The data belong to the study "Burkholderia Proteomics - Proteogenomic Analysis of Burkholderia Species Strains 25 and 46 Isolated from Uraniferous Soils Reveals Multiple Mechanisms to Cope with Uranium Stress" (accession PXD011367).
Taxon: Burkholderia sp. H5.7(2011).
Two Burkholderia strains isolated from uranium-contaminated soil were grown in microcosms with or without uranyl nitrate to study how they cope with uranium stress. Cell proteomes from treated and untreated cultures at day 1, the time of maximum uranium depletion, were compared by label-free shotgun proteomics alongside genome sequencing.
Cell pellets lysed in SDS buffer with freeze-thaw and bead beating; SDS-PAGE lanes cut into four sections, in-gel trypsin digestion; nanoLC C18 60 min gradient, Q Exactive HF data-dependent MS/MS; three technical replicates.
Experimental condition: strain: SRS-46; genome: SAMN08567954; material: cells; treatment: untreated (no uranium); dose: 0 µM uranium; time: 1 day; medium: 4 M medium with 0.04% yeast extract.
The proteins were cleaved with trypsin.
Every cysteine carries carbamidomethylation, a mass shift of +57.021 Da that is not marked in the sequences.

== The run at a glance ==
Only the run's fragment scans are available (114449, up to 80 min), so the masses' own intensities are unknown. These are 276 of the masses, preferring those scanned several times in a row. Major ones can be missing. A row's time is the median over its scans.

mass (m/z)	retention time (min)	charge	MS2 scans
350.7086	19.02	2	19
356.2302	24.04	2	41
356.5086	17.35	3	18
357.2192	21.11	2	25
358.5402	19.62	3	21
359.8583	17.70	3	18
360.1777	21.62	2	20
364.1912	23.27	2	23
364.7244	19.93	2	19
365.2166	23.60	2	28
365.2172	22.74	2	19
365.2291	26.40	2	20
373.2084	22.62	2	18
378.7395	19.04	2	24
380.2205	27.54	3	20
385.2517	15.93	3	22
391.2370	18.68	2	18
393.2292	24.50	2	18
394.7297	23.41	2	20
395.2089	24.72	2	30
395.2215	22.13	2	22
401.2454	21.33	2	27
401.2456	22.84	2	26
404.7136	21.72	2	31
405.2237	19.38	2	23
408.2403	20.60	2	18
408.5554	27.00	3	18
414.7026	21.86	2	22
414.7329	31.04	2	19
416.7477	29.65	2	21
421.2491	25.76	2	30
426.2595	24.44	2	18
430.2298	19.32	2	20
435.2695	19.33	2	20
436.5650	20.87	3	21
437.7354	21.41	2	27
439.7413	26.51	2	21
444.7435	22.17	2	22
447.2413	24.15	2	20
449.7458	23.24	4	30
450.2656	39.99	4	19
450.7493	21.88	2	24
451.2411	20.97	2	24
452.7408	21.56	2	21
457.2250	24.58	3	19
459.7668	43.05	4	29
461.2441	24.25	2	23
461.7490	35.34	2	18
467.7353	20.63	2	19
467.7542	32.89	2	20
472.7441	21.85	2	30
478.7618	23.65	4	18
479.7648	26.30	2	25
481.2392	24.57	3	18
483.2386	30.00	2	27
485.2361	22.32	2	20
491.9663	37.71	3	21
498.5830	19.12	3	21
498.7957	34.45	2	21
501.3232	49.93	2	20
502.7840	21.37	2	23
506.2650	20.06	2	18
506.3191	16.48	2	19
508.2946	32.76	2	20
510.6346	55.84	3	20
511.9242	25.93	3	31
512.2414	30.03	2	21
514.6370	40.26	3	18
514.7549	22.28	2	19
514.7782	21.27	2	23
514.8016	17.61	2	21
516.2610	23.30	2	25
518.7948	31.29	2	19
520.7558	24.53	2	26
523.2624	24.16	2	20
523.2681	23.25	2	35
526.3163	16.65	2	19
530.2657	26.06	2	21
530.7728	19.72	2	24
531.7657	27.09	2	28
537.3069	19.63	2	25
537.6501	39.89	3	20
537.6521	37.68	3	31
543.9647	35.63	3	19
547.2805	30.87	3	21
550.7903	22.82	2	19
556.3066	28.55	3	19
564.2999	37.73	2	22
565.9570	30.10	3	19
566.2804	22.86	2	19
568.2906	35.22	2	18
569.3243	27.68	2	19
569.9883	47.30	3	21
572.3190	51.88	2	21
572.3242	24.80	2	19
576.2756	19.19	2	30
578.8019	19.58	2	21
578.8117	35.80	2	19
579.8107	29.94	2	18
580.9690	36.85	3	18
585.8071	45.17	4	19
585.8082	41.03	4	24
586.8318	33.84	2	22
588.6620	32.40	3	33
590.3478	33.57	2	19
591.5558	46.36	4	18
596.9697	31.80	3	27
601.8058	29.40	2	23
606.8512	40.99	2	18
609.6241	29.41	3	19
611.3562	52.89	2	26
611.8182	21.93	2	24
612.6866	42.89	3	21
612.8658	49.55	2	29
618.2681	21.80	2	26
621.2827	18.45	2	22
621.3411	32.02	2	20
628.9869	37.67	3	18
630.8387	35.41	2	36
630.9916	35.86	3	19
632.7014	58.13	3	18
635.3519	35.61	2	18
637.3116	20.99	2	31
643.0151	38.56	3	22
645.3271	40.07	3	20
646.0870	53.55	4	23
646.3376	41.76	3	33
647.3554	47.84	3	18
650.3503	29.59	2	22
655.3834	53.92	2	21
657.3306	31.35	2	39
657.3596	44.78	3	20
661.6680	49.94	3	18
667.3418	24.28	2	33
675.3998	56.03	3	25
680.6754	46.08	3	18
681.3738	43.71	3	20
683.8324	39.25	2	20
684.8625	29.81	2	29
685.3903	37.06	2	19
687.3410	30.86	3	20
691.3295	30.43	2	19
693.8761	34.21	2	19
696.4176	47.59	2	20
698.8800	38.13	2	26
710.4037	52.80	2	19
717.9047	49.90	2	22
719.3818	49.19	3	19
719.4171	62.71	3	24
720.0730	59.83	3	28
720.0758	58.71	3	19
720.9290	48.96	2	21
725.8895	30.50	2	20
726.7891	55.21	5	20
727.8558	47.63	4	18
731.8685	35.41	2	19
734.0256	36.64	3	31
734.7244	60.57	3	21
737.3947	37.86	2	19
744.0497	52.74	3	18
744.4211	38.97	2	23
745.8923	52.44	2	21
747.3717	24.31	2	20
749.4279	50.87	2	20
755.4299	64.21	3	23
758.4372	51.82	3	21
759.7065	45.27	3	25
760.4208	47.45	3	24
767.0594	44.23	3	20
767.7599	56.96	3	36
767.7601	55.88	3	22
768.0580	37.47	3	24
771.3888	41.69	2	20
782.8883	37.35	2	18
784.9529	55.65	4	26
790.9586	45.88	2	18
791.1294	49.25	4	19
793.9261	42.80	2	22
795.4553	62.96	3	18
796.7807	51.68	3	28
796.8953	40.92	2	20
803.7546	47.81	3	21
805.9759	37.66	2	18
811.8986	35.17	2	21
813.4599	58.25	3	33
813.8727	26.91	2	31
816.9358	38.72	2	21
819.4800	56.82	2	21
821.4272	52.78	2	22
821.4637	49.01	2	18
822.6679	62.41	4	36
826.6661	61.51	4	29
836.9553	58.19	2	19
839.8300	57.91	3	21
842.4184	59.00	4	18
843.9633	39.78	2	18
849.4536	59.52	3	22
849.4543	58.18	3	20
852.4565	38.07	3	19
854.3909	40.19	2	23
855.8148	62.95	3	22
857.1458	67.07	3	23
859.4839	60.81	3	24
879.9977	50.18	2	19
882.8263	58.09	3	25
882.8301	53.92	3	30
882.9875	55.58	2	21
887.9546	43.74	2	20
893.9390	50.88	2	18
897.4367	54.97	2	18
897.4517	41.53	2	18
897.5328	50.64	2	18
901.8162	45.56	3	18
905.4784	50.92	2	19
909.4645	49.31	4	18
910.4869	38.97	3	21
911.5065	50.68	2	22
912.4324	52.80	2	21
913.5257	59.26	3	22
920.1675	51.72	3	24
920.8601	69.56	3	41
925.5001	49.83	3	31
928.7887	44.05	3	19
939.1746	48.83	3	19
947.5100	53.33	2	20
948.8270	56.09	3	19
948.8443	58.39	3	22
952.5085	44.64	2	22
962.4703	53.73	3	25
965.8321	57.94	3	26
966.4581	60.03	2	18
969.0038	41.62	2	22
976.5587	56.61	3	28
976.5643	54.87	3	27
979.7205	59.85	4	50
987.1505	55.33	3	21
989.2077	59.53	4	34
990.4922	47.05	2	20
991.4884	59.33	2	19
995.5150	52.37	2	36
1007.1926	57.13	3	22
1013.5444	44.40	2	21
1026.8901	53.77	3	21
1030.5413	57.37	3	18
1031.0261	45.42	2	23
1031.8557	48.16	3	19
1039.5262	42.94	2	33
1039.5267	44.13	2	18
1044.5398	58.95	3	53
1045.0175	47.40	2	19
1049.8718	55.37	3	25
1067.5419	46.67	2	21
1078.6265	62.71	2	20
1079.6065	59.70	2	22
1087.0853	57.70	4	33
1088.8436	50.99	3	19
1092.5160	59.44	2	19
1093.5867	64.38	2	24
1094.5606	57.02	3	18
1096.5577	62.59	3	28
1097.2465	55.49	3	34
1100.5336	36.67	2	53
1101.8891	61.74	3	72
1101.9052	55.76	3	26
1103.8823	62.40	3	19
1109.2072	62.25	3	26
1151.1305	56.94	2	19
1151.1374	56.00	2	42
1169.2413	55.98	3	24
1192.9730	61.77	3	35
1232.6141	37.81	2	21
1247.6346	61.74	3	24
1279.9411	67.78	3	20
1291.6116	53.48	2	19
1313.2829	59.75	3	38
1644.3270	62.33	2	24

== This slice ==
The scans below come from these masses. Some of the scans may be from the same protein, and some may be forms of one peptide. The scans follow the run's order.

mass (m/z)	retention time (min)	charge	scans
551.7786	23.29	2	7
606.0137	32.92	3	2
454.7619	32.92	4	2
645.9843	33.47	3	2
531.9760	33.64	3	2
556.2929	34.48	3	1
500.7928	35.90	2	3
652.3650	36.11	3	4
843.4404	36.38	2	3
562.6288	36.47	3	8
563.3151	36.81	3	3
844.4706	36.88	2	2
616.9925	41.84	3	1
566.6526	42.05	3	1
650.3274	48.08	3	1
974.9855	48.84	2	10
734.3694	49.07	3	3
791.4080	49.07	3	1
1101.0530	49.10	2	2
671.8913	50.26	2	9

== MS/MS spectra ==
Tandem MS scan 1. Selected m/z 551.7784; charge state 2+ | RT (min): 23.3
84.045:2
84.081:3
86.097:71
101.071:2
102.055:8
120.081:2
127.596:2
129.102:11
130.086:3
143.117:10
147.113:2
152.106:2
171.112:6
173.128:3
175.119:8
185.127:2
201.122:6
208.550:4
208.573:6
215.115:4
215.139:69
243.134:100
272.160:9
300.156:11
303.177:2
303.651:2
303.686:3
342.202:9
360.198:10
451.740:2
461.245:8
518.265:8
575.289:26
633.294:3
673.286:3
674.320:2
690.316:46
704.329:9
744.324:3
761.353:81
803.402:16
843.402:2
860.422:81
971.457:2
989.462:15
Fragment annotation: no assignments
ID: no confident match

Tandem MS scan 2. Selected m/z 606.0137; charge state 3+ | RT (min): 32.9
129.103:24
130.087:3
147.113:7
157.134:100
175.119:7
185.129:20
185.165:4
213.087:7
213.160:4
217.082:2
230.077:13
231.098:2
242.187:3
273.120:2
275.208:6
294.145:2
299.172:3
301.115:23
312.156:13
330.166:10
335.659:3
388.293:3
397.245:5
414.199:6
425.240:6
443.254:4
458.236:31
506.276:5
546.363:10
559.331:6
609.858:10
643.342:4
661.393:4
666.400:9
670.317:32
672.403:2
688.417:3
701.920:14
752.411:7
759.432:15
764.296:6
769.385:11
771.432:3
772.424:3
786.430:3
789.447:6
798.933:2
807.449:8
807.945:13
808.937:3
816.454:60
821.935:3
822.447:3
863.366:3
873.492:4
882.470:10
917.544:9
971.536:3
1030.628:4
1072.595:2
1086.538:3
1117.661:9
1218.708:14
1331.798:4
Fragment annotation: 147.113: y1 | 275.208: y2 | 388.293: y3 | 546.363: y5 | 661.393: y6 | 789.447: y7 | 917.544: y8 | 1030.628: y9 | 1117.661: y10 | 559.331: y10^2 | 1218.708: y11 | 609.858: y11^2 | 1331.798: y12 | 666.400: y12^2 | 701.920: y13^2 | 759.432: y14^2 | 816.454: y15^2 | 185.129: b2 | 299.172: b3 | 414.199: b4 | 129.103: y1-H2O | 130.087: y1-NH3 | 771.432: y7-H2O | 772.424: y7-NH3 | 807.449: y15-H2O^2 | 807.945: y15-NH3^2 | 157.134: a2 | 230.077: int. ND | 242.187: int. LK | 301.115: int. NDA
ID: AINDALTSLKQDGTLKK [99%]
Source protein: a variant or close relative of Cysteine ABC transporter substrate-binding protein (VL15_35095, A0A0J5WBZ0, Burkholderia cepacia)
Further peaks fit a co-eluting peptide: ETVIVPDPADR (2+, m/z 606.32): 175.119: y1 | 231.098: b2 | 330.166: b3 | 443.254: b4 | 458.236: y4 | 670.317: y6 | 769.385: y7 | 882.470: y8

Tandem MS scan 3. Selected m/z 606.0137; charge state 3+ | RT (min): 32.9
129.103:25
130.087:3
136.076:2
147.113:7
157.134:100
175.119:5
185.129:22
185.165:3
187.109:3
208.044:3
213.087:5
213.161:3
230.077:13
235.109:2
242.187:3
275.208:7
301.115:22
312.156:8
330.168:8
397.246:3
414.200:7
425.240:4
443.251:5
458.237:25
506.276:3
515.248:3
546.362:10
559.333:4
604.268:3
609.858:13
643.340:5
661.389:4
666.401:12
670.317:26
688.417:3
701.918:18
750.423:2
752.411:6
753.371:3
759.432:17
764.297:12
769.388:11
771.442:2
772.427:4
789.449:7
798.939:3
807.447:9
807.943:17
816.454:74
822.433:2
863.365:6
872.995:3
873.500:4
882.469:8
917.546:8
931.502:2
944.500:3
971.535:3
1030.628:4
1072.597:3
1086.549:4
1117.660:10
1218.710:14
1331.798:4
The same precursor as scan 2 and at about the same time. Shared peaks include scan 2's y10^2, y11, y11^2, y12, y12^2, y13^2, y14^2 and y15^2.
Fragment annotation: 147.113: y1 | 275.208: y2 | 546.362: y5 | 661.389: y6 | 789.449: y7 | 917.546: y8 | 1030.628: y9 | 1117.660: y10 | 559.333: y10^2 | 1218.710: y11 | 609.858: y11^2 | 1331.798: y12 | 666.401: y12^2 | 701.918: y13^2 | 759.432: y14^2 | 816.454: y15^2 | 872.995: y16^2 | 185.129: b2 | 414.200: b4 | 129.103: y1-H2O | 130.087: y1-NH3 | 771.442: y7-H2O | 772.427: y7-NH3 | 750.423: y14-H2O^2 | 807.447: y15-H2O^2 | 807.943: y15-NH3^2 | 157.134: a2 | 230.077: int. ND | 242.187: int. LK | 301.115: int. NDA | 873.500: y16^2 iso1
ID: AINDALTSLKQDGTLKK [99%]
Source protein: a variant or close relative of Cysteine ABC transporter substrate-binding protein (VL15_35095, A0A0J5WBZ0, Burkholderia cepacia)
Further peaks fit a co-eluting peptide: ETVIVPDPADR (2+, m/z 606.32): 175.119: y1 | 330.168: b3 | 443.251: b4 | 458.237: y4 | 670.317: y6 | 769.388: y7 | 882.469: y8

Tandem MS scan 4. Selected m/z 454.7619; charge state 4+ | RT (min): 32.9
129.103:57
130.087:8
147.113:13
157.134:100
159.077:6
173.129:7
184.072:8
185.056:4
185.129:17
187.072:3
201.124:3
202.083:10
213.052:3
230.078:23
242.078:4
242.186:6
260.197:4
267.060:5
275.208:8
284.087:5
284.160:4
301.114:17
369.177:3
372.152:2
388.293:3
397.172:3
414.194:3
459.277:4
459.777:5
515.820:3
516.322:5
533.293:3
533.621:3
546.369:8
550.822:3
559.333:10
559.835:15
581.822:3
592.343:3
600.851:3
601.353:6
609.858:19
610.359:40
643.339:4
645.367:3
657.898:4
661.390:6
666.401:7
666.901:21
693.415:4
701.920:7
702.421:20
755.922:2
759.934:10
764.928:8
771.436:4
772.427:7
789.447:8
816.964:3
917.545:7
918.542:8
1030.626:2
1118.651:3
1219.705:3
The same neutral mass as scan 2, at another charge and at about the same time. Recurring here: that scan's y6, y7, y8, y9, y10^2, y11^2, y12^2 and y13^2.
Fragment annotation: 147.113: y1 | 275.208: y2 | 388.293: y3 | 661.390: y6 | 789.447: y7 | 917.545: y8 | 459.277: y8^2 | 1030.626: y9 | 515.820: y9^2 | 559.333: y10^2 | 609.858: y11^2 | 666.401: y12^2 | 701.920: y13^2 | 185.129: b2 | 129.103: y1-H2O | 130.087: y1-NH3 | 771.436: y7-H2O | 772.427: y7-NH3 | 550.822: y10-NH3^2 | 600.851: y11-H2O^2 | 397.172: b4-NH3 | 157.134: a2 | 159.077: int. GT | 173.129: int. SL-CO | 187.072: int. DA | 201.124: int. SL | 202.083: int. ND-CO | 230.078: int. ND | 242.186: int. LK | 301.114: int. NDA | 918.542: y8 iso1
ID: AINDALTSLKQDGTLKK [99%]
Source protein: a variant or close relative of Cysteine ABC transporter substrate-binding protein (VL15_35095, A0A0J5WBZ0, Burkholderia cepacia)

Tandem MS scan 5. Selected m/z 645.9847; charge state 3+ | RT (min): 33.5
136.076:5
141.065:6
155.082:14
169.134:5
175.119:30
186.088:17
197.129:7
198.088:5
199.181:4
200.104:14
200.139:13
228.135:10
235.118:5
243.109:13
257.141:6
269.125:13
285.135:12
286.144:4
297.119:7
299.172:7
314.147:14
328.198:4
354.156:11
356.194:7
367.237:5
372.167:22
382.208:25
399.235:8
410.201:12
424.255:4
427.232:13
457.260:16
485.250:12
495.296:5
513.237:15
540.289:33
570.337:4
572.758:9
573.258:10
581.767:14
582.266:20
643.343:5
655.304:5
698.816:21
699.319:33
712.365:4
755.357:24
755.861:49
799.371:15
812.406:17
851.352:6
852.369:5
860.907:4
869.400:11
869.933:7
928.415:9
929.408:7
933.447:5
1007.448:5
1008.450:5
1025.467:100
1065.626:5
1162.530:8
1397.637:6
Fragment annotation: 175.119: y1 | 540.289: y4 | 799.371: y7 | 928.415: y8 | 1025.467: y9 | 513.237: y9^2 | 1162.530: y10 | 581.767: y10^2 | 755.357: y13^2 | 200.104: b3 | 314.147: b4 | 427.232: b5 | 1007.448: y9-H2O | 1008.450: y9-NH3 | 572.758: y10-H2O^2 | 573.258: y10-NH3^2 | 297.119: b4-NH3 | 410.201: b5-NH3 | 399.235: a5 | 186.088: int. AN | 200.139: int. NL-CO | 228.135: int. NL | 235.118: int. HP | 243.109: int. GAN | 257.141: int. FH-CO | 285.135: int. FH | 299.172: int. ANL | 354.156: int. SFH-H2O | 356.194: int. GANL | 372.167: int. SFH | 485.250: int. ISFH | 582.266: y10^2 iso1
ID: AGANLISFHPEGSDHIDR [99%]
Source protein: a variant or close relative of Ribulose-phosphate 3-epimerase (rpe, A0AAE8NH72, Burkholderia cepacia)

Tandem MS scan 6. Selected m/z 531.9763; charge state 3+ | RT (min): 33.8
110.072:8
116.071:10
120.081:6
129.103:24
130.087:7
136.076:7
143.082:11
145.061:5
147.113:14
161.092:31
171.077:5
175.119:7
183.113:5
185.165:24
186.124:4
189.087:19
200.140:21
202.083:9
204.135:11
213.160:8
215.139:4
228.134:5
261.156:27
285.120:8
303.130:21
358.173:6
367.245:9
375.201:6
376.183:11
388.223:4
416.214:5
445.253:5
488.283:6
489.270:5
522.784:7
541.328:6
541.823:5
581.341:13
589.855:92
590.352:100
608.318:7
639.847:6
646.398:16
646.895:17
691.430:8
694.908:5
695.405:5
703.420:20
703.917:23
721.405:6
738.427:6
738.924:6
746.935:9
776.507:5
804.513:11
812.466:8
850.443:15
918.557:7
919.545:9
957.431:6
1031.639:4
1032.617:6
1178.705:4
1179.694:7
Fragment annotation: 147.113: y1 | 204.135: y2 | 261.156: y3 | 375.201: y4 | 488.283: y5 | 812.466: y9 | 541.328: y11^2 | 1178.705: y12 | 589.855: y12^2 | 646.398: y13^2 | 703.420: y14^2 | 746.935: y15^2 | 189.087: b2 | 303.130: b3 | 416.214: b4 | 129.103: y1-H2O | 130.087: y1-NH3 | 186.124: y2-H2O | 358.173: y4-NH3 | 581.341: y12-NH3^2 | 694.908: y14-NH3^2 | 738.427: y15-NH3^2 | 171.077: b2-H2O | 285.120: b3-H2O | 161.092: a2 | 388.223: a4 | 185.165: int. VL-CO | 200.140: int. NL-CO | 202.083: int. SN | 213.160: int. VL | 228.134: int. NL | 367.245: int. PLR | 590.352: y12^2 iso1 | 646.895: y13^2 iso1 | 695.405: y14-NH3^2 iso1 | 703.917: y14^2 iso1 | 738.924: y15-NH3^2 iso1
ID: TSNLPLRPGAVLNGGK [99%]
Source protein: a variant or close relative of Cysteine ABC transporter substrate-binding protein (VL15_35095, A0A0J5WBZ0, Burkholderia cepacia)

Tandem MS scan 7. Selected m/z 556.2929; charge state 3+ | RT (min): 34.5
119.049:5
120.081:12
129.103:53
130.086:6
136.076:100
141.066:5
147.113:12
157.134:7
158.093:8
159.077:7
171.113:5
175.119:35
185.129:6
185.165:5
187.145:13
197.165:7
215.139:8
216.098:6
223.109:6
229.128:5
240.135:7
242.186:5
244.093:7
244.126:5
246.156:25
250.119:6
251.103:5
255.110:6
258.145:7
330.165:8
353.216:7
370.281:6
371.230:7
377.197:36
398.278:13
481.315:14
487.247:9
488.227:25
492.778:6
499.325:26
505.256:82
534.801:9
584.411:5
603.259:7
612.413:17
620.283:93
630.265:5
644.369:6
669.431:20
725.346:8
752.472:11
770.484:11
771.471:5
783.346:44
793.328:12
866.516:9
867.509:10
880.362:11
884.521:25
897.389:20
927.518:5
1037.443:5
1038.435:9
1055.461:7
Fragment annotation: 175.119: y1 | 246.156: y2 | 377.197: y3 | 505.256: y4 | 620.283: y5 | 783.346: y6 | 897.389: y7 | 1055.461: y9 | 242.186: b2 | 398.278: b4 | 499.325: b5 | 612.413: b6 | 669.431: b7 | 770.484: b8 | 884.521: b9 | 158.093: y1-NH3 | 229.128: y2-NH3 | 487.247: y4-H2O | 488.227: y4-NH3 | 603.259: y5-NH3 | 880.362: y7-NH3 | 1037.443: y9-H2O | 1038.435: y9-NH3 | 481.315: b5-H2O | 752.472: b8-H2O | 866.516: b9-H2O | 370.281: a4 | 584.411: a6 | 141.066: int. GT-H2O | 159.077: int. GT | 171.113: int. LG | 187.145: int. TL-CO | 215.139: int. TL | 216.098: int. TN | 240.135: int. GVT-H2O | 244.093: int. DQ | 258.145: int. GVT | 371.230: int. LGVT | 136.076: imm Y
ID: KLGVTLGTNYDQMAR [99%]
Source protein: Cysteine ABC transporter substrate-binding protein (VL15_35095, A0A0J5WBZ0, Burkholderia cepacia)

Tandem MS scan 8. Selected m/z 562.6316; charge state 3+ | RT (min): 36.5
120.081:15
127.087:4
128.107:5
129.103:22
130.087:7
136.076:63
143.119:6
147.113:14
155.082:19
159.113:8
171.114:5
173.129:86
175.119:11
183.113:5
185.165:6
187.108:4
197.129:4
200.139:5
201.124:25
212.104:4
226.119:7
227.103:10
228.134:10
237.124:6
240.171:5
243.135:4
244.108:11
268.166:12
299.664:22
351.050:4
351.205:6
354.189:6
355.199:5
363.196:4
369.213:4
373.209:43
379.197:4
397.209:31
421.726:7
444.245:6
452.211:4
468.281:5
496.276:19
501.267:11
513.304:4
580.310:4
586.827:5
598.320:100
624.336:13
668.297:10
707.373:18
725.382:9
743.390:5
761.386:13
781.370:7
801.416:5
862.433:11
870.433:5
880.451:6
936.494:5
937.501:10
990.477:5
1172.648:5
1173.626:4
Fragment annotation: 147.113: y1 | 373.209: y3 | 187.108: y3^2 | 444.245: y4 | 501.267: y5 | 598.320: y6 | 299.664: y6^2 | 761.386: y7 | 862.433: y8 | 743.390: y14^2 | 201.124: b2 | 355.199: b4 | 468.281: b5 | 129.103: y1-H2O | 130.087: y1-NH3 | 580.310: y6-H2O | 183.113: b2-H2O | 173.129: a2 | 127.087: int. PG-CO | 143.119: int. GI-CO | 155.082: int. PG | 171.114: int. GI | 197.129: int. VP | 200.139: int. VQ-CO | 226.119: int. PGA | 227.103: int. PE | 228.134: int. VQ | 243.135: int. IE | 268.166: int. PGI | 397.209: int. PGIE | 452.211: int. PGAPE | 496.276: int. PGIEV | 624.336: int. PGIEVQ | 136.076: imm Y
ID: TVPGIEVQTYPGAPEK [95%]
Source protein: Cysteine ABC transporter substrate-binding protein (VL15_35095, A0A0J5WBZ0, Burkholderia cepacia)

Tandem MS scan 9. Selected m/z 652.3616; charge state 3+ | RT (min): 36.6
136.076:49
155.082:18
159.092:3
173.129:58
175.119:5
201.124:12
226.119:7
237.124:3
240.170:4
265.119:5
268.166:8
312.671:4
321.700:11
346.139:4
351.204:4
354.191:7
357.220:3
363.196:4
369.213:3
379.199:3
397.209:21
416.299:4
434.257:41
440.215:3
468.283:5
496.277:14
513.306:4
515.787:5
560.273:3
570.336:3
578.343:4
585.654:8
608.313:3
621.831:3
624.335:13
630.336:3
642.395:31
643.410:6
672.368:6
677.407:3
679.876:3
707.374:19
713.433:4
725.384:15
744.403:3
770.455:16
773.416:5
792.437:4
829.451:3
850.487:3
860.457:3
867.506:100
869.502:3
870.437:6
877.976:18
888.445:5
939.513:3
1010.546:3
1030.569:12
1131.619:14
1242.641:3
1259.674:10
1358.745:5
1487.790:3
Against scan 8, the neutral mass is about 269.19 Da heavier. Recurring here: that scan's b2 and b5. Shifted by that mass, divided by the ion's charge: scan 8's y1 to 416.299 (y3 here), y3 to 642.395 (y5 here), y3^2 to 321.700 (y5^2 here), y4 to 713.433 (y6 here), y5 to 770.455 (y7 here).
Fragment annotation: 175.119: y1 | 416.299: y3 | 642.395: y5 | 321.700: y5^2 | 713.433: y6 | 357.220: y6^2 | 770.455: y7 | 867.506: y8 | 434.257: y8^2 | 1030.569: y9 | 515.787: y9^2 | 1131.619: y10 | 1259.674: y11 | 630.336: y11^2 | 1358.745: y12 | 679.876: y12^2 | 1487.790: y13 | 744.403: y13^2 | 829.451: y15^2 | 877.976: y16^2 | 585.654: y16^3 | 201.124: b2 | 468.283: b5 | 1242.641: b12 | 850.487: y8-NH3 | 621.831: y11-NH3^2 | 173.129: a2 | 155.082: int. PG | 226.119: int. PGA | 237.124: int. TY-CO | 265.119: int. TY | 268.166: int. PGI | 397.209: int. PGIE | 496.277: int. PGIEV | 624.335: int. PGIEVQ | 136.076: imm Y
ID: TVPGIEVQTYPGAPEKLR [99%]
Source protein: Cysteine ABC transporter substrate-binding protein (VL15_35095, A0A0J5WBZ0, Burkholderia cepacia)

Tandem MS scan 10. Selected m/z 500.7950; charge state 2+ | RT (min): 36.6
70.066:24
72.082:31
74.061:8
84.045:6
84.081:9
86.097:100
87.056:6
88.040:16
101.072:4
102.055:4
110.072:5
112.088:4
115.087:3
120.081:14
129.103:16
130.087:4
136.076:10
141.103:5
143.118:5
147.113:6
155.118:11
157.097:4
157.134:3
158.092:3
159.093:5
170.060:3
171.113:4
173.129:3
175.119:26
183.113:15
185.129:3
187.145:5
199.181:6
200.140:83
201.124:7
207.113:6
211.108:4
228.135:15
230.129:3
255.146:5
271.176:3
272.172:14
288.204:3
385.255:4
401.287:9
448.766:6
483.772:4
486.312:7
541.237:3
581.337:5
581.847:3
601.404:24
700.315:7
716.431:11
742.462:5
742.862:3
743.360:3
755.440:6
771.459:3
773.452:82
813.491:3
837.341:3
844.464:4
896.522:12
Fragment annotation: 175.119: y1 | 288.204: y2 | 401.287: y3 | 601.404: y5 | 716.431: y6 | 773.452: y7 | 228.135: b2 | 158.092: y1-NH3 | 271.176: y2-NH3 | 755.440: y7-H2O | 211.108: b2-NH3 | 87.056: a1 | 200.140: a2 | 143.118: int. LG-CO | 171.113: int. LG | 173.129: int. TV-CO | 183.113: int. TV-H2O | 201.124: int. TV | 72.082: imm V | 74.061: imm T | 86.097: imm L/I | 88.040: imm D | 112.088: imm R-NH3
ID: NLGDTVLLR [99%]
Source protein: UbiH/UbiF family hydroxylase (E3D37_38180, A0AAX2RFH3, Burkholderia cepacia)

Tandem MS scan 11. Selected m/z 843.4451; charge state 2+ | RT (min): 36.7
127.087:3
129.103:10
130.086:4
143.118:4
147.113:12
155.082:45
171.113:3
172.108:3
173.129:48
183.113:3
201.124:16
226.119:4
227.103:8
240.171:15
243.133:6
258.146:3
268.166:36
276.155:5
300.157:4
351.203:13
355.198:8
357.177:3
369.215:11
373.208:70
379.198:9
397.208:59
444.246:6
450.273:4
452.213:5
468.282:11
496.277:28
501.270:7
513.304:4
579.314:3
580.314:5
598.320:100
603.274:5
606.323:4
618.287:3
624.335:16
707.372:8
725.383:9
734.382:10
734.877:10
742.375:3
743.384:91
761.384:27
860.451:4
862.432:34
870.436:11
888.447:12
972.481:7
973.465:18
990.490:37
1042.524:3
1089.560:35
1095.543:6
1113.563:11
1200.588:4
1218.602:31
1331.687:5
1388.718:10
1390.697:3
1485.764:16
Same neutral mass as scan 8, in a different charge state and at about the same time. Shared peaks include that scan's y1, y3, y4, y5, y6, y7, y8 and y14^2.
Fragment annotation: 147.113: y1 | 276.155: y2 | 373.208: y3 | 444.246: y4 | 501.270: y5 | 598.320: y6 | 761.384: y7 | 862.432: y8 | 990.490: y9 | 1089.560: y10 | 1218.602: y11 | 1331.687: y12 | 1388.718: y13 | 1485.764: y14 | 743.384: y14^2 | 201.124: b2 | 355.198: b4 | 468.282: b5 | 129.103: y1-H2O | 130.086: y1-NH3 | 258.146: y2-H2O | 580.314: y6-H2O | 972.481: y9-H2O | 973.465: y9-NH3 | 1200.588: y11-H2O | 734.382: y14-H2O^2 | 734.877: y14-NH3^2 | 183.113: b2-H2O | 450.273: b5-H2O | 579.314: b6-H2O | 173.129: a2 | 127.087: int. PG-CO | 143.118: int. GI-CO | 155.082: int. PG | 171.113: int. GI | 226.119: int. PGA | 227.103: int. PE | 243.133: int. IE | 268.166: int. PGI | 300.157: int. GIE | 357.177: int. EVQ | 397.208: int. PGIE | 452.213: int. PGAPE | 496.277: int. PGIEV | 624.335: int. PGIEVQ
ID: TVPGIEVQTYPGAPEK [99%]
Source protein: Cysteine ABC transporter substrate-binding protein (VL15_35095, A0A0J5WBZ0, Burkholderia cepacia)

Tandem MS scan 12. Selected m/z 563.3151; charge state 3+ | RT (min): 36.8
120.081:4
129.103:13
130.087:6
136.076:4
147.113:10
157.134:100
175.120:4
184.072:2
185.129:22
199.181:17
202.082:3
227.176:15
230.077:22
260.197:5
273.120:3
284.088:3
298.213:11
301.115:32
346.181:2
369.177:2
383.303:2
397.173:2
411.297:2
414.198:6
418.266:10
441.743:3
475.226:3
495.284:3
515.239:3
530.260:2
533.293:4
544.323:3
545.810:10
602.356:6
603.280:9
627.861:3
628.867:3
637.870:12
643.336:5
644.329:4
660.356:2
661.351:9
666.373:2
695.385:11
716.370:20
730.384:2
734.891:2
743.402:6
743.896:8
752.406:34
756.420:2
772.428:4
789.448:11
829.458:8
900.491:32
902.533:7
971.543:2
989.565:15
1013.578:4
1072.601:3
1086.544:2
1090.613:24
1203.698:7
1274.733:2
Compared with scan 4, the neutral mass is about 128.10 Da lighter. The peaks in common include that scan's b2 and y1. Shifted by that mass: that scan's y3 to 260.197 (y2 here), y6 to 533.293 (y5 here), y7 to 661.351 (y6 here), y8 to 789.448 (y7 here), y9 to 902.533 (y8 here).
Fragment annotation: 147.113: y1 | 260.197: y2 | 418.266: y4 | 533.293: y5 | 661.351: y6 | 789.448: y7 | 902.533: y8 | 989.565: y9 | 495.284: y9^2 | 1090.613: y10 | 545.810: y10^2 | 1203.698: y11 | 602.356: y11^2 | 1274.733: y12 | 637.870: y12^2 | 695.385: y13^2 | 752.406: y14^2 | 185.129: b2 | 414.198: b4 | 129.103: y1-H2O | 130.087: y1-NH3 | 643.336: y6-H2O | 644.329: y6-NH3 | 772.428: y7-NH3 | 1072.601: y10-H2O | 628.867: y12-H2O^2 | 743.402: y14-H2O^2 | 743.896: y14-NH3^2 | 397.173: b4-NH3 | 157.134: a2 | 202.082: int. ND-CO | 230.077: int. ND | 301.115: int. NDA
ID: AINDALTSLKQDGTLK [99%]
Source protein: a variant or close relative of Cysteine ABC transporter substrate-binding protein (VL15_35095, A0A0J5WBZ0, Burkholderia cepacia)

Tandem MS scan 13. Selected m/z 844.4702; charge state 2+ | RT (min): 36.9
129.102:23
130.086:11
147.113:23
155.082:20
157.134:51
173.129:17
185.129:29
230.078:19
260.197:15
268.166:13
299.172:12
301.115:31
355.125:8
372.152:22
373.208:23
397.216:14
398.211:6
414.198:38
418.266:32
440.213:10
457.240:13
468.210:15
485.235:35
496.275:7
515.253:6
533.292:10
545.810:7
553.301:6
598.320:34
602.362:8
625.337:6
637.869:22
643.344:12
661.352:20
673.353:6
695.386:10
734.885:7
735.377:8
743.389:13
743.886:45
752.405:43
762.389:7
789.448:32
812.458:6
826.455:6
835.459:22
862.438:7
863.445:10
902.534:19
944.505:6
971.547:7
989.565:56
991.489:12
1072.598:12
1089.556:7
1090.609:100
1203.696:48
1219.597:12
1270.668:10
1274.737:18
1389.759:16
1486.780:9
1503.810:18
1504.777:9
The same neutral mass as scan 12, in a different charge state and at about the same time. The peaks in common include scan 12's y9, y10, y10^2, y11, y12, y12^2, y13^2 and y14^2.
Fragment annotation: 147.113: y1 | 260.197: y2 | 418.266: y4 | 533.292: y5 | 661.352: y6 | 789.448: y7 | 902.534: y8 | 989.565: y9 | 1090.609: y10 | 545.810: y10^2 | 1203.696: y11 | 1274.737: y12 | 637.869: y12^2 | 1389.759: y13 | 695.386: y13^2 | 1503.810: y14 | 752.405: y14^2 | 185.129: b2 | 299.172: b3 | 414.198: b4 | 485.235: b5 | 598.320: b6 | 1270.668: b12 | 129.102: y1-H2O | 130.086: y1-NH3 | 643.344: y6-H2O | 971.547: y9-H2O | 1072.598: y10-H2O | 1486.780: y14-NH3 | 743.886: y14-NH3^2 | 468.210: b5-NH3 | 157.134: a2 | 457.240: a5 | 835.459: prec-H2O^2 | 230.078: int. ND | 301.115: int. NDA | 373.208: int. ALTS
ID: AINDALTSLKQDGTLK [99%]
Source protein: a variant or close relative of Cysteine ABC transporter substrate-binding protein (VL15_35095, A0A0J5WBZ0, Burkholderia cepacia)

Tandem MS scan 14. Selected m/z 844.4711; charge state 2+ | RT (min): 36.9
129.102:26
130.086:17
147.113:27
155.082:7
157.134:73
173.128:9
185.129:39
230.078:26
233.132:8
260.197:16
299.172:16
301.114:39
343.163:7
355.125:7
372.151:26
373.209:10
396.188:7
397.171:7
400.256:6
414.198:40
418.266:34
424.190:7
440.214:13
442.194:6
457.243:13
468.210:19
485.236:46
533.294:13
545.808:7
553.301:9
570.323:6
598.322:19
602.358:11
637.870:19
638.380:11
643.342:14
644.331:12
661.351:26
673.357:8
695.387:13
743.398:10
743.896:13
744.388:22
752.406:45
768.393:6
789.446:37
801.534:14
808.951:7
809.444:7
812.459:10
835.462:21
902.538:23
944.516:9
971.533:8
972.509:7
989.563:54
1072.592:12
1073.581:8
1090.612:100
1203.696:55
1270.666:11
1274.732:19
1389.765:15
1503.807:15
The same precursor as scan 13 and at about the same time. Shared peaks include scan 13's y10^2, y11, y12, y12^2, y13, y13^2, y14 and y14^2.
Fragment annotation: 147.113: y1 | 260.197: y2 | 418.266: y4 | 533.294: y5 | 661.351: y6 | 789.446: y7 | 902.538: y8 | 989.563: y9 | 1090.612: y10 | 545.808: y10^2 | 1203.696: y11 | 602.358: y11^2 | 1274.732: y12 | 637.870: y12^2 | 1389.765: y13 | 695.387: y13^2 | 1503.807: y14 | 752.406: y14^2 | 808.951: y15^2 | 185.129: b2 | 299.172: b3 | 414.198: b4 | 485.236: b5 | 598.322: b6 | 1270.666: b12 | 129.102: y1-H2O | 130.086: y1-NH3 | 400.256: y4-H2O | 643.342: y6-H2O | 644.331: y6-NH3 | 1072.592: y10-H2O | 1073.581: y10-NH3 | 743.398: y14-H2O^2 | 743.896: y14-NH3^2 | 396.188: b4-H2O | 397.171: b4-NH3 | 468.210: b5-NH3 | 768.393: b8-H2O | 157.134: a2 | 457.243: a5 | 570.323: a6 | 835.462: prec-H2O^2 | 230.078: int. ND | 301.114: int. NDA | 343.163: int. IND | 373.209: int. ALTS
ID: AINDALTSLKQDGTLK [99%]
Source protein: a variant or close relative of Cysteine ABC transporter substrate-binding protein (VL15_35095, A0A0J5WBZ0, Burkholderia cepacia)

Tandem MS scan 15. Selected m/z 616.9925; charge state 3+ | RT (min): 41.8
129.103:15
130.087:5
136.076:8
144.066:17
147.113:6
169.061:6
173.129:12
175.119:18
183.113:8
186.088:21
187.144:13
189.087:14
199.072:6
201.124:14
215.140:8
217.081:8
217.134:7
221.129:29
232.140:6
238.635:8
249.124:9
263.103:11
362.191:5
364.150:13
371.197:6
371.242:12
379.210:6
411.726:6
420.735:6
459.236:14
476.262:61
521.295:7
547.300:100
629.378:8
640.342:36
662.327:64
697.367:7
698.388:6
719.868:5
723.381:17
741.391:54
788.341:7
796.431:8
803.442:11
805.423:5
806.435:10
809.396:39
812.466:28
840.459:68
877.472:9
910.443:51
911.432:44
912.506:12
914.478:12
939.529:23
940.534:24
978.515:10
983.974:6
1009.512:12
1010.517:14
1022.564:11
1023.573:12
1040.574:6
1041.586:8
Fragment annotation: 175.119: y1 | 232.140: y2 | 379.210: y3 | 476.262: y4 | 238.635: y4^2 | 547.300: y5 | 662.327: y6 | 809.396: y7 | 910.443: y8 | 1009.512: y9 | 215.140: b2 | 371.242: b3 | 640.342: b6 | 741.391: b7 | 371.197: b7^2 | 840.459: b8 | 420.735: b8^2 | 939.529: b9 | 1040.574: b10 | 459.236: y4-NH3 | 723.381: b7-H2O | 362.191: b7-H2O^2 | 411.726: b8-H2O^2 | 1022.564: b10-H2O | 187.144: a2 | 812.466: a8 | 173.129: int. TV-CO | 183.113: int. TV-H2O | 189.087: int. DT-CO | 199.072: int. DT-H2O | 201.124: int. TV | 217.081: int. DT | 221.129: int. TF-CO | 249.124: int. TF | 263.103: int. FD | 364.150: int. TFD | 940.534: b9 iso1 | 1010.517: y9 iso1 | 1023.573: b10-H2O iso1 | 1041.586: b10 iso1
ID: TIRPGDTVVTFDAPFGR [99%]
Source protein: Acyltransferase (WJ96_32030, A0AAW3MUN6, Burkholderia ubonensis)

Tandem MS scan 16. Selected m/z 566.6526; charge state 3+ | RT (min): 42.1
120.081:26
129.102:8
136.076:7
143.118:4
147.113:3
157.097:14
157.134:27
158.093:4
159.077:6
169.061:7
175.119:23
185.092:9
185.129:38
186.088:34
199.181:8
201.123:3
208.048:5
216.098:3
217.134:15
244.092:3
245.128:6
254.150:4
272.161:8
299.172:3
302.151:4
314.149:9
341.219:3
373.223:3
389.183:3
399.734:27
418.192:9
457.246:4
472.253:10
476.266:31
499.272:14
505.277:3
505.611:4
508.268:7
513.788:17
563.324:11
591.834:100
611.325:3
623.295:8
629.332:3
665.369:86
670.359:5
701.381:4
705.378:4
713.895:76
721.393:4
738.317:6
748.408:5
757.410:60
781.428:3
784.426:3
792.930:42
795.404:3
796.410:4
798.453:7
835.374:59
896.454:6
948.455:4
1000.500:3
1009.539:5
Fragment annotation: 175.119: y1 | 472.253: y4 | 798.453: y7 | 399.734: y7^2 | 457.246: y8^2 | 513.788: y9^2 | 563.324: y10^2 | 591.834: y11^2 | 665.369: y12^2 | 713.895: y13^2 | 476.266: y13^3 | 757.410: y14^2 | 792.930: y15^2 | 185.129: b2 | 272.161: b3 | 158.093: y1-NH3 | 611.325: y5-NH3 | 781.428: y7-NH3 | 896.454: y8-NH3 | 1009.539: y9-NH3 | 505.277: y9-NH3^2 | 705.378: y13-NH3^2 | 748.408: y14-H2O^2 | 254.150: b3-H2O | 157.134: a2 | 129.102: int. GV-CO | 157.097: int. GV | 159.077: int. AS | 185.092: int. SP | 217.134: int. PF-CO | 245.128: int. PF | 302.151: int. PFG | 389.183: int. SPFG | 629.332: int. PFGVID | 120.081: imm F
ID: IASPFGVIDAVRPAER [99%]
Source protein: Carnitine dehydratase (WJ33_16315, A0A118HXD9, Burkholderia ubonensis)

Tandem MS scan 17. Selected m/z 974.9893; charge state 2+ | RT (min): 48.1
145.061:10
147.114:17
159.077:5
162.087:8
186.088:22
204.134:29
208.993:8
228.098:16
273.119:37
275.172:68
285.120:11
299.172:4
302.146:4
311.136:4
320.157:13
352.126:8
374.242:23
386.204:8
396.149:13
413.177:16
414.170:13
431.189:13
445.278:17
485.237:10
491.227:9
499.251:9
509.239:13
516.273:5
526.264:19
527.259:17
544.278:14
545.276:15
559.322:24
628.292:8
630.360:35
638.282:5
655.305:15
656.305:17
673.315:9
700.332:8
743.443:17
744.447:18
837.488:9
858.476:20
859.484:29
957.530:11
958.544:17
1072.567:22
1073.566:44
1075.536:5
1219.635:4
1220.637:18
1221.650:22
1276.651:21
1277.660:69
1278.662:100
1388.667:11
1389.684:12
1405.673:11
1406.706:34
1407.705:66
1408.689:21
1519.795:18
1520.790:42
Fragment annotation: no assignments
ID: no reliable match

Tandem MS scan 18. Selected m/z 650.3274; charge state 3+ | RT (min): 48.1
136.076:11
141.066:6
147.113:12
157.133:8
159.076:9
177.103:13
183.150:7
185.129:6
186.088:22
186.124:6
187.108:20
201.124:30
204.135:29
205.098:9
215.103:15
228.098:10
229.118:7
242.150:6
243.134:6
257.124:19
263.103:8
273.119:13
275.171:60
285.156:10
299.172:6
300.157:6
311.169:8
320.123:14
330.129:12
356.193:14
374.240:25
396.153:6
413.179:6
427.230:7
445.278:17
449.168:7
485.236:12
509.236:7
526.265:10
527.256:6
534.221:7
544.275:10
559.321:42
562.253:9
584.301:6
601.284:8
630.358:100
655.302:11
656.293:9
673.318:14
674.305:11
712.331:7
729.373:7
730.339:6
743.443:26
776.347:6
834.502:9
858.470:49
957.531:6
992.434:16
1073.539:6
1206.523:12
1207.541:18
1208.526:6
Fragment annotation: no assignments
ID: unassigned

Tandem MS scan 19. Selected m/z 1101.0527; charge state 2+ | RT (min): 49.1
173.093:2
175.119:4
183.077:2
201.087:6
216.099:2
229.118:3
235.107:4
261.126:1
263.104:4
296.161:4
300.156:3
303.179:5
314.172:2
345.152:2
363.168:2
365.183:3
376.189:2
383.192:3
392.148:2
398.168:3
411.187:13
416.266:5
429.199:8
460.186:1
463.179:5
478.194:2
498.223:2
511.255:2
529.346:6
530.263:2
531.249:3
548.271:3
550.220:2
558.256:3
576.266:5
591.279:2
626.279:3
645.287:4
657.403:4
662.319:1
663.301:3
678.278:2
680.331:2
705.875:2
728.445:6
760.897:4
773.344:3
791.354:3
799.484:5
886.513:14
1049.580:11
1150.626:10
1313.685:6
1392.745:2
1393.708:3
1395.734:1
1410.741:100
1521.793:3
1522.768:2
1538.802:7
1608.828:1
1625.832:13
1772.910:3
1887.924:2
Fragment annotation: 175.119: y1 | 303.179: y2 | 416.266: y3 | 529.346: y4 | 657.403: y5 | 728.445: y6 | 799.484: y7 | 886.513: y8 | 1049.580: y9 | 1150.626: y10 | 1313.685: y11 | 1410.741: y12 | 705.875: y12^2 | 1538.802: y13 | 1625.832: y14 | 1772.910: y15 | 1887.924: y16 | 201.087: b2 | 314.172: b3 | 429.199: b4 | 576.266: b5 | 663.301: b6 | 791.354: b7 | 1392.745: y12-H2O | 1393.708: y12-NH3 | 1521.793: y13-NH3 | 760.897: y13-H2O^2 | 1608.828: y14-NH3 | 183.077: b2-H2O | 296.161: b3-H2O | 411.187: b4-H2O | 558.256: b5-H2O | 645.287: b6-H2O | 773.344: b7-H2O | 173.093: a2 | 548.271: a5 | 216.099: int. SQ | 229.118: int. LD | 235.107: int. FS | 261.126: int. PY | 263.104: int. DF | 300.156: int. ALD | 363.168: int. FSQ | 376.189: int. LDF | 478.194: int. DFSQ
ID: EALDFSQPYTYSAAQLIQR [99%]
Source protein: Cysteine ABC transporter substrate-binding protein (VL15_35095, A0A0J5WBZ0, Burkholderia cepacia)

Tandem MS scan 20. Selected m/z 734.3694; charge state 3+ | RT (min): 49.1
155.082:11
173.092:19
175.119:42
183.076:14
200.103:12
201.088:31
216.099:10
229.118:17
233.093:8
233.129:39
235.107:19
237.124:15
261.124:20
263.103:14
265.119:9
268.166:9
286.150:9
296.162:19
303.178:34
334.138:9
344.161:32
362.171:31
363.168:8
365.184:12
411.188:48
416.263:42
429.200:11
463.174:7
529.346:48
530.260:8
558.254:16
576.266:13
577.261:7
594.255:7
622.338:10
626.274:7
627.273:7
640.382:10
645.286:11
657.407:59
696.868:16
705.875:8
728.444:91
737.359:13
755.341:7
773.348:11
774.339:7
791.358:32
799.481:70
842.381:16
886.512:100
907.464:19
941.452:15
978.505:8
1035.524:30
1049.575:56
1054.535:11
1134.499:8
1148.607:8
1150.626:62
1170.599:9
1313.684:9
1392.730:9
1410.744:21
Same neutral mass as scan 19, in a different charge state and at about the same time. Shared peaks include scan 19's y6, y7, y8, y9, y10, y11, y12 and y12^2.
Fragment annotation: 175.119: y1 | 303.178: y2 | 416.263: y3 | 529.346: y4 | 657.407: y5 | 728.444: y6 | 799.481: y7 | 886.512: y8 | 1049.575: y9 | 1150.626: y10 | 1313.684: y11 | 1410.744: y12 | 705.875: y12^2 | 201.088: b2 | 429.200: b4 | 576.266: b5 | 791.358: b7 | 286.150: y2-NH3 | 640.382: y5-NH3 | 1392.730: y12-H2O | 696.868: y12-H2O^2 | 183.076: b2-H2O | 296.162: b3-H2O | 411.188: b4-H2O | 558.254: b5-H2O | 645.286: b6-H2O | 773.348: b7-H2O | 774.339: b7-NH3 | 173.092: a2 | 200.103: int. AQ | 216.099: int. SQ | 229.118: int. LD | 233.129: int. PY-CO | 235.107: int. FS | 237.124: int. YT-CO | 261.124: int. PY | 263.103: int. DF | 265.119: int. YT | 344.161: int. PYT-H2O | 362.171: int. PYT | 363.168: int. FSQ
ID: EALDFSQPYTYSAAQLIQR [99%]
Source protein: Cysteine ABC transporter substrate-binding protein (VL15_35095, A0A0J5WBZ0, Burkholderia cepacia)

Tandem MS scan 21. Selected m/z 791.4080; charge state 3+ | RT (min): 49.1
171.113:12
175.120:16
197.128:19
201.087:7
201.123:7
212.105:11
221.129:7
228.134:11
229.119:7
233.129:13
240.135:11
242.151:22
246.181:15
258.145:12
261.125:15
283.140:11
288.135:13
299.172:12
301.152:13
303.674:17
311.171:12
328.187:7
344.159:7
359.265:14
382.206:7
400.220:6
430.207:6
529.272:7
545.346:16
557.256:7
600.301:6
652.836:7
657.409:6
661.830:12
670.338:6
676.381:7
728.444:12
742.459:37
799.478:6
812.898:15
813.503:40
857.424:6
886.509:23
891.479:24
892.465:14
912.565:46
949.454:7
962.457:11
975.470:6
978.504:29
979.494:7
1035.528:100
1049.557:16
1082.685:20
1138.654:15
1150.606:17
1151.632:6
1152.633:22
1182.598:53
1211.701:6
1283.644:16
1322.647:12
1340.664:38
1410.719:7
Relative to scan 19, the neutral mass is about 171.11 Da heavier. Shared peaks include that scan's y1, y5, y6, y7, y8, y10 and y12. Shifted by that mass: that scan's b4 to 600.301 (b5 here), b7 to 962.457 (b8 here).
Fragment annotation: 175.120: y1 | 657.409: y5 | 728.444: y6 | 799.478: y7 | 886.509: y8 | 1150.606: y10 | 1410.719: y12 | 301.152: b2 | 600.301: b5 | 962.457: b8 | 1035.528: b18^2 | 283.140: b2-H2O
ID: K(+43.01)EALDFSQPYTYSAAQLIQR [85%]
Source protein: Cysteine ABC transporter substrate-binding protein (VL15_35095, A0A0J5WBZ0, Burkholderia cepacia)

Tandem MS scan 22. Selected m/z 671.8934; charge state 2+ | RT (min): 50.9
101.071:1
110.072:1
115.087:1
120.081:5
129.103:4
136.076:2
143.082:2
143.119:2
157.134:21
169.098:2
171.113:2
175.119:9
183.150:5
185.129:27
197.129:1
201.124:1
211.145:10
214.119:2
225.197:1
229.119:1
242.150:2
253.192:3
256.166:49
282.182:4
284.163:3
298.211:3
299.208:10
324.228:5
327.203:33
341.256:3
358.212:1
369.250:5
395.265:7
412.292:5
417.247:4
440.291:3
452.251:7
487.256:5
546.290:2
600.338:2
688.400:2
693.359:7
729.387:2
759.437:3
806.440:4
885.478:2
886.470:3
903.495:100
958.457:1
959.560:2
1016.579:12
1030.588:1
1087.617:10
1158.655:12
Fragment annotation: 175.119: y1 | 417.247: y3 | 546.290: y4 | 693.359: y5 | 806.440: y6 | 903.495: y7 | 452.251: y7^2 | 1016.579: y8 | 1087.617: y9 | 1158.655: y10 | 185.129: b2 | 256.166: b3 | 327.203: b4 | 440.291: b5 | 885.478: y7-H2O | 886.470: y7-NH3 | 157.134: a2 | 299.208: a4 | 412.292: a5 | 115.087: int. AA-CO | 143.082: int. AA | 183.150: int. LP-CO | 211.145: int. LP | 282.182: int. ALP | 324.228: int. LPL | 358.212: int. PLF | 369.250: int. LAAL | 395.265: int. ALPL | 487.256: int. PLFE | 600.338: int. PLFEI | 729.387: int. PLFEIE | 120.081: imm F
ID: ALAALPLFEIER [90%] / AIAALPLFEIER [10%]
I/L variants: identical fragment masses.
Source protein: Carnitine dehydratase (WJ33_16315, A0A118HXD9, Burkholderia ubonensis)

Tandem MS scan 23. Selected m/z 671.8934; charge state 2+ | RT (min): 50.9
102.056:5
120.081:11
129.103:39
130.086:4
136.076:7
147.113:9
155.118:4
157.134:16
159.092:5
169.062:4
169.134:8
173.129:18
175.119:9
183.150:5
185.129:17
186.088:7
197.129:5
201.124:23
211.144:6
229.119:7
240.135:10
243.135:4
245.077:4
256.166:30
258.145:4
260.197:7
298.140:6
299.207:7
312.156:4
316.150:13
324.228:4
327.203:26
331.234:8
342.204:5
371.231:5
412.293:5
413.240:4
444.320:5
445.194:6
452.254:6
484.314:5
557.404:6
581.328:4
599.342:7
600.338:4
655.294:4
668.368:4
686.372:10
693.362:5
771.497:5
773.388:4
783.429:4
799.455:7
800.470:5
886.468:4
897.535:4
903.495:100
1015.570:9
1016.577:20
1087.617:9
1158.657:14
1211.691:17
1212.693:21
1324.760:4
Same precursor as scan 22 and at about the same time. The peaks in common include that scan's b4, y1, y5, y7, y7^2, y8, y9 and y10.
Fragment annotation: 175.119: y1 | 693.362: y5 | 903.495: y7 | 452.254: y7^2 | 1016.577: y8 | 1087.617: y9 | 1158.657: y10 | 185.129: b2 | 256.166: b3 | 327.203: b4 | 886.468: y7-NH3 | 157.134: a2 | 299.207: a4 | 183.150: int. LP-CO | 211.144: int. LP | 243.135: int. EI | 324.228: int. LPL | 600.338: int. PLFEI | 102.056: imm E | 120.081: imm F
ID: ALAALPLFEIER [90%] / AIAALPLFEIER [10%]
I/L variants: identical fragment masses.
Source protein: Carnitine dehydratase (WJ33_16315, A0A118HXD9, Burkholderia ubonensis)

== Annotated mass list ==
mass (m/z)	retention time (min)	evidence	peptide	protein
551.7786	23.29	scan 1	unknown	-
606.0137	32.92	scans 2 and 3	AINDALTSLKQDGTLKK	a variant or close relative of Cysteine ABC transporter substrate-binding protein (A0A0J5WBZ0)
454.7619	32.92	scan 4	AINDALTSLKQDGTLKK	a variant or close relative of Cysteine ABC transporter substrate-binding protein (A0A0J5WBZ0)
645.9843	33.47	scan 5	AGANLISFHPEGSDHIDR	a variant or close relative of rpe
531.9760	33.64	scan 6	TSNLPLRPGAVLNGGK	a variant or close relative of Cysteine ABC transporter substrate-binding protein (A0A0J5WBZ0)
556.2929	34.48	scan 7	KLGVTLGTNYDQMAR	Cysteine ABC transporter substrate-binding protein (A0A0J5WBZ0)
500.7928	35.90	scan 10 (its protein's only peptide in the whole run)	NLGDTVLLR	UbiH/UbiF family hydroxylase (A0AAX2RFH3) (rests on one peptide)
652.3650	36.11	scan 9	TVPGIEVQTYPGAPEKLR	Cysteine ABC transporter substrate-binding protein (A0A0J5WBZ0)
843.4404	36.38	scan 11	TVPGIEVQTYPGAPEK	Cysteine ABC transporter substrate-binding protein (A0A0J5WBZ0)
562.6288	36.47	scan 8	TVPGIEVQTYPGAPEK	Cysteine ABC transporter substrate-binding protein (A0A0J5WBZ0)
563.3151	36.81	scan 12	AINDALTSLKQDGTLK	a variant or close relative of Cysteine ABC transporter substrate-binding protein (A0A0J5WBZ0)
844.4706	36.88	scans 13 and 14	AINDALTSLKQDGTLK	a variant or close relative of Cysteine ABC transporter substrate-binding protein (A0A0J5WBZ0)
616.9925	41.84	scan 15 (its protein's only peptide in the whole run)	TIRPGDTVVTFDAPFGR	Acyltransferase (A0AAW3MUN6) (rests on one peptide)
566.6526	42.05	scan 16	IASPFGVIDAVRPAER	Carnitine dehydratase (A0A118HXD9)
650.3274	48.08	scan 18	unknown	-
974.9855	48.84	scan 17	unknown	-
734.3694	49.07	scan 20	EALDFSQPYTYSAAQLIQR	Cysteine ABC transporter substrate-binding protein (A0A0J5WBZ0)
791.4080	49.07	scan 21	K(+43.01)EALDFSQPYTYSAAQLIQR	Cysteine ABC transporter substrate-binding protein (A0A0J5WBZ0)
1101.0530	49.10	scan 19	EALDFSQPYTYSAAQLIQR	Cysteine ABC transporter substrate-binding protein (A0A0J5WBZ0)
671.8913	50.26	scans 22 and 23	ALAALPLFEIER	Carnitine dehydratase (A0A118HXD9)

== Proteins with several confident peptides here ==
- Scans 2, 3, 4, 6, 7, 8, 9, 11, 12, 13, 14, 19, 20 and 21: 8 peptides of Cysteine ABC transporter substrate-binding protein (VL15_35095, A0A0J5WBZ0, Burkholderia cepacia) or of its close relatives.
- Scans 16, 22 and 23: 2 peptides of Carnitine dehydratase (WJ33_16315, A0A118HXD9, Burkholderia ubonensis). These scans cover residues 177-188 and 425-440 of its 464 residues.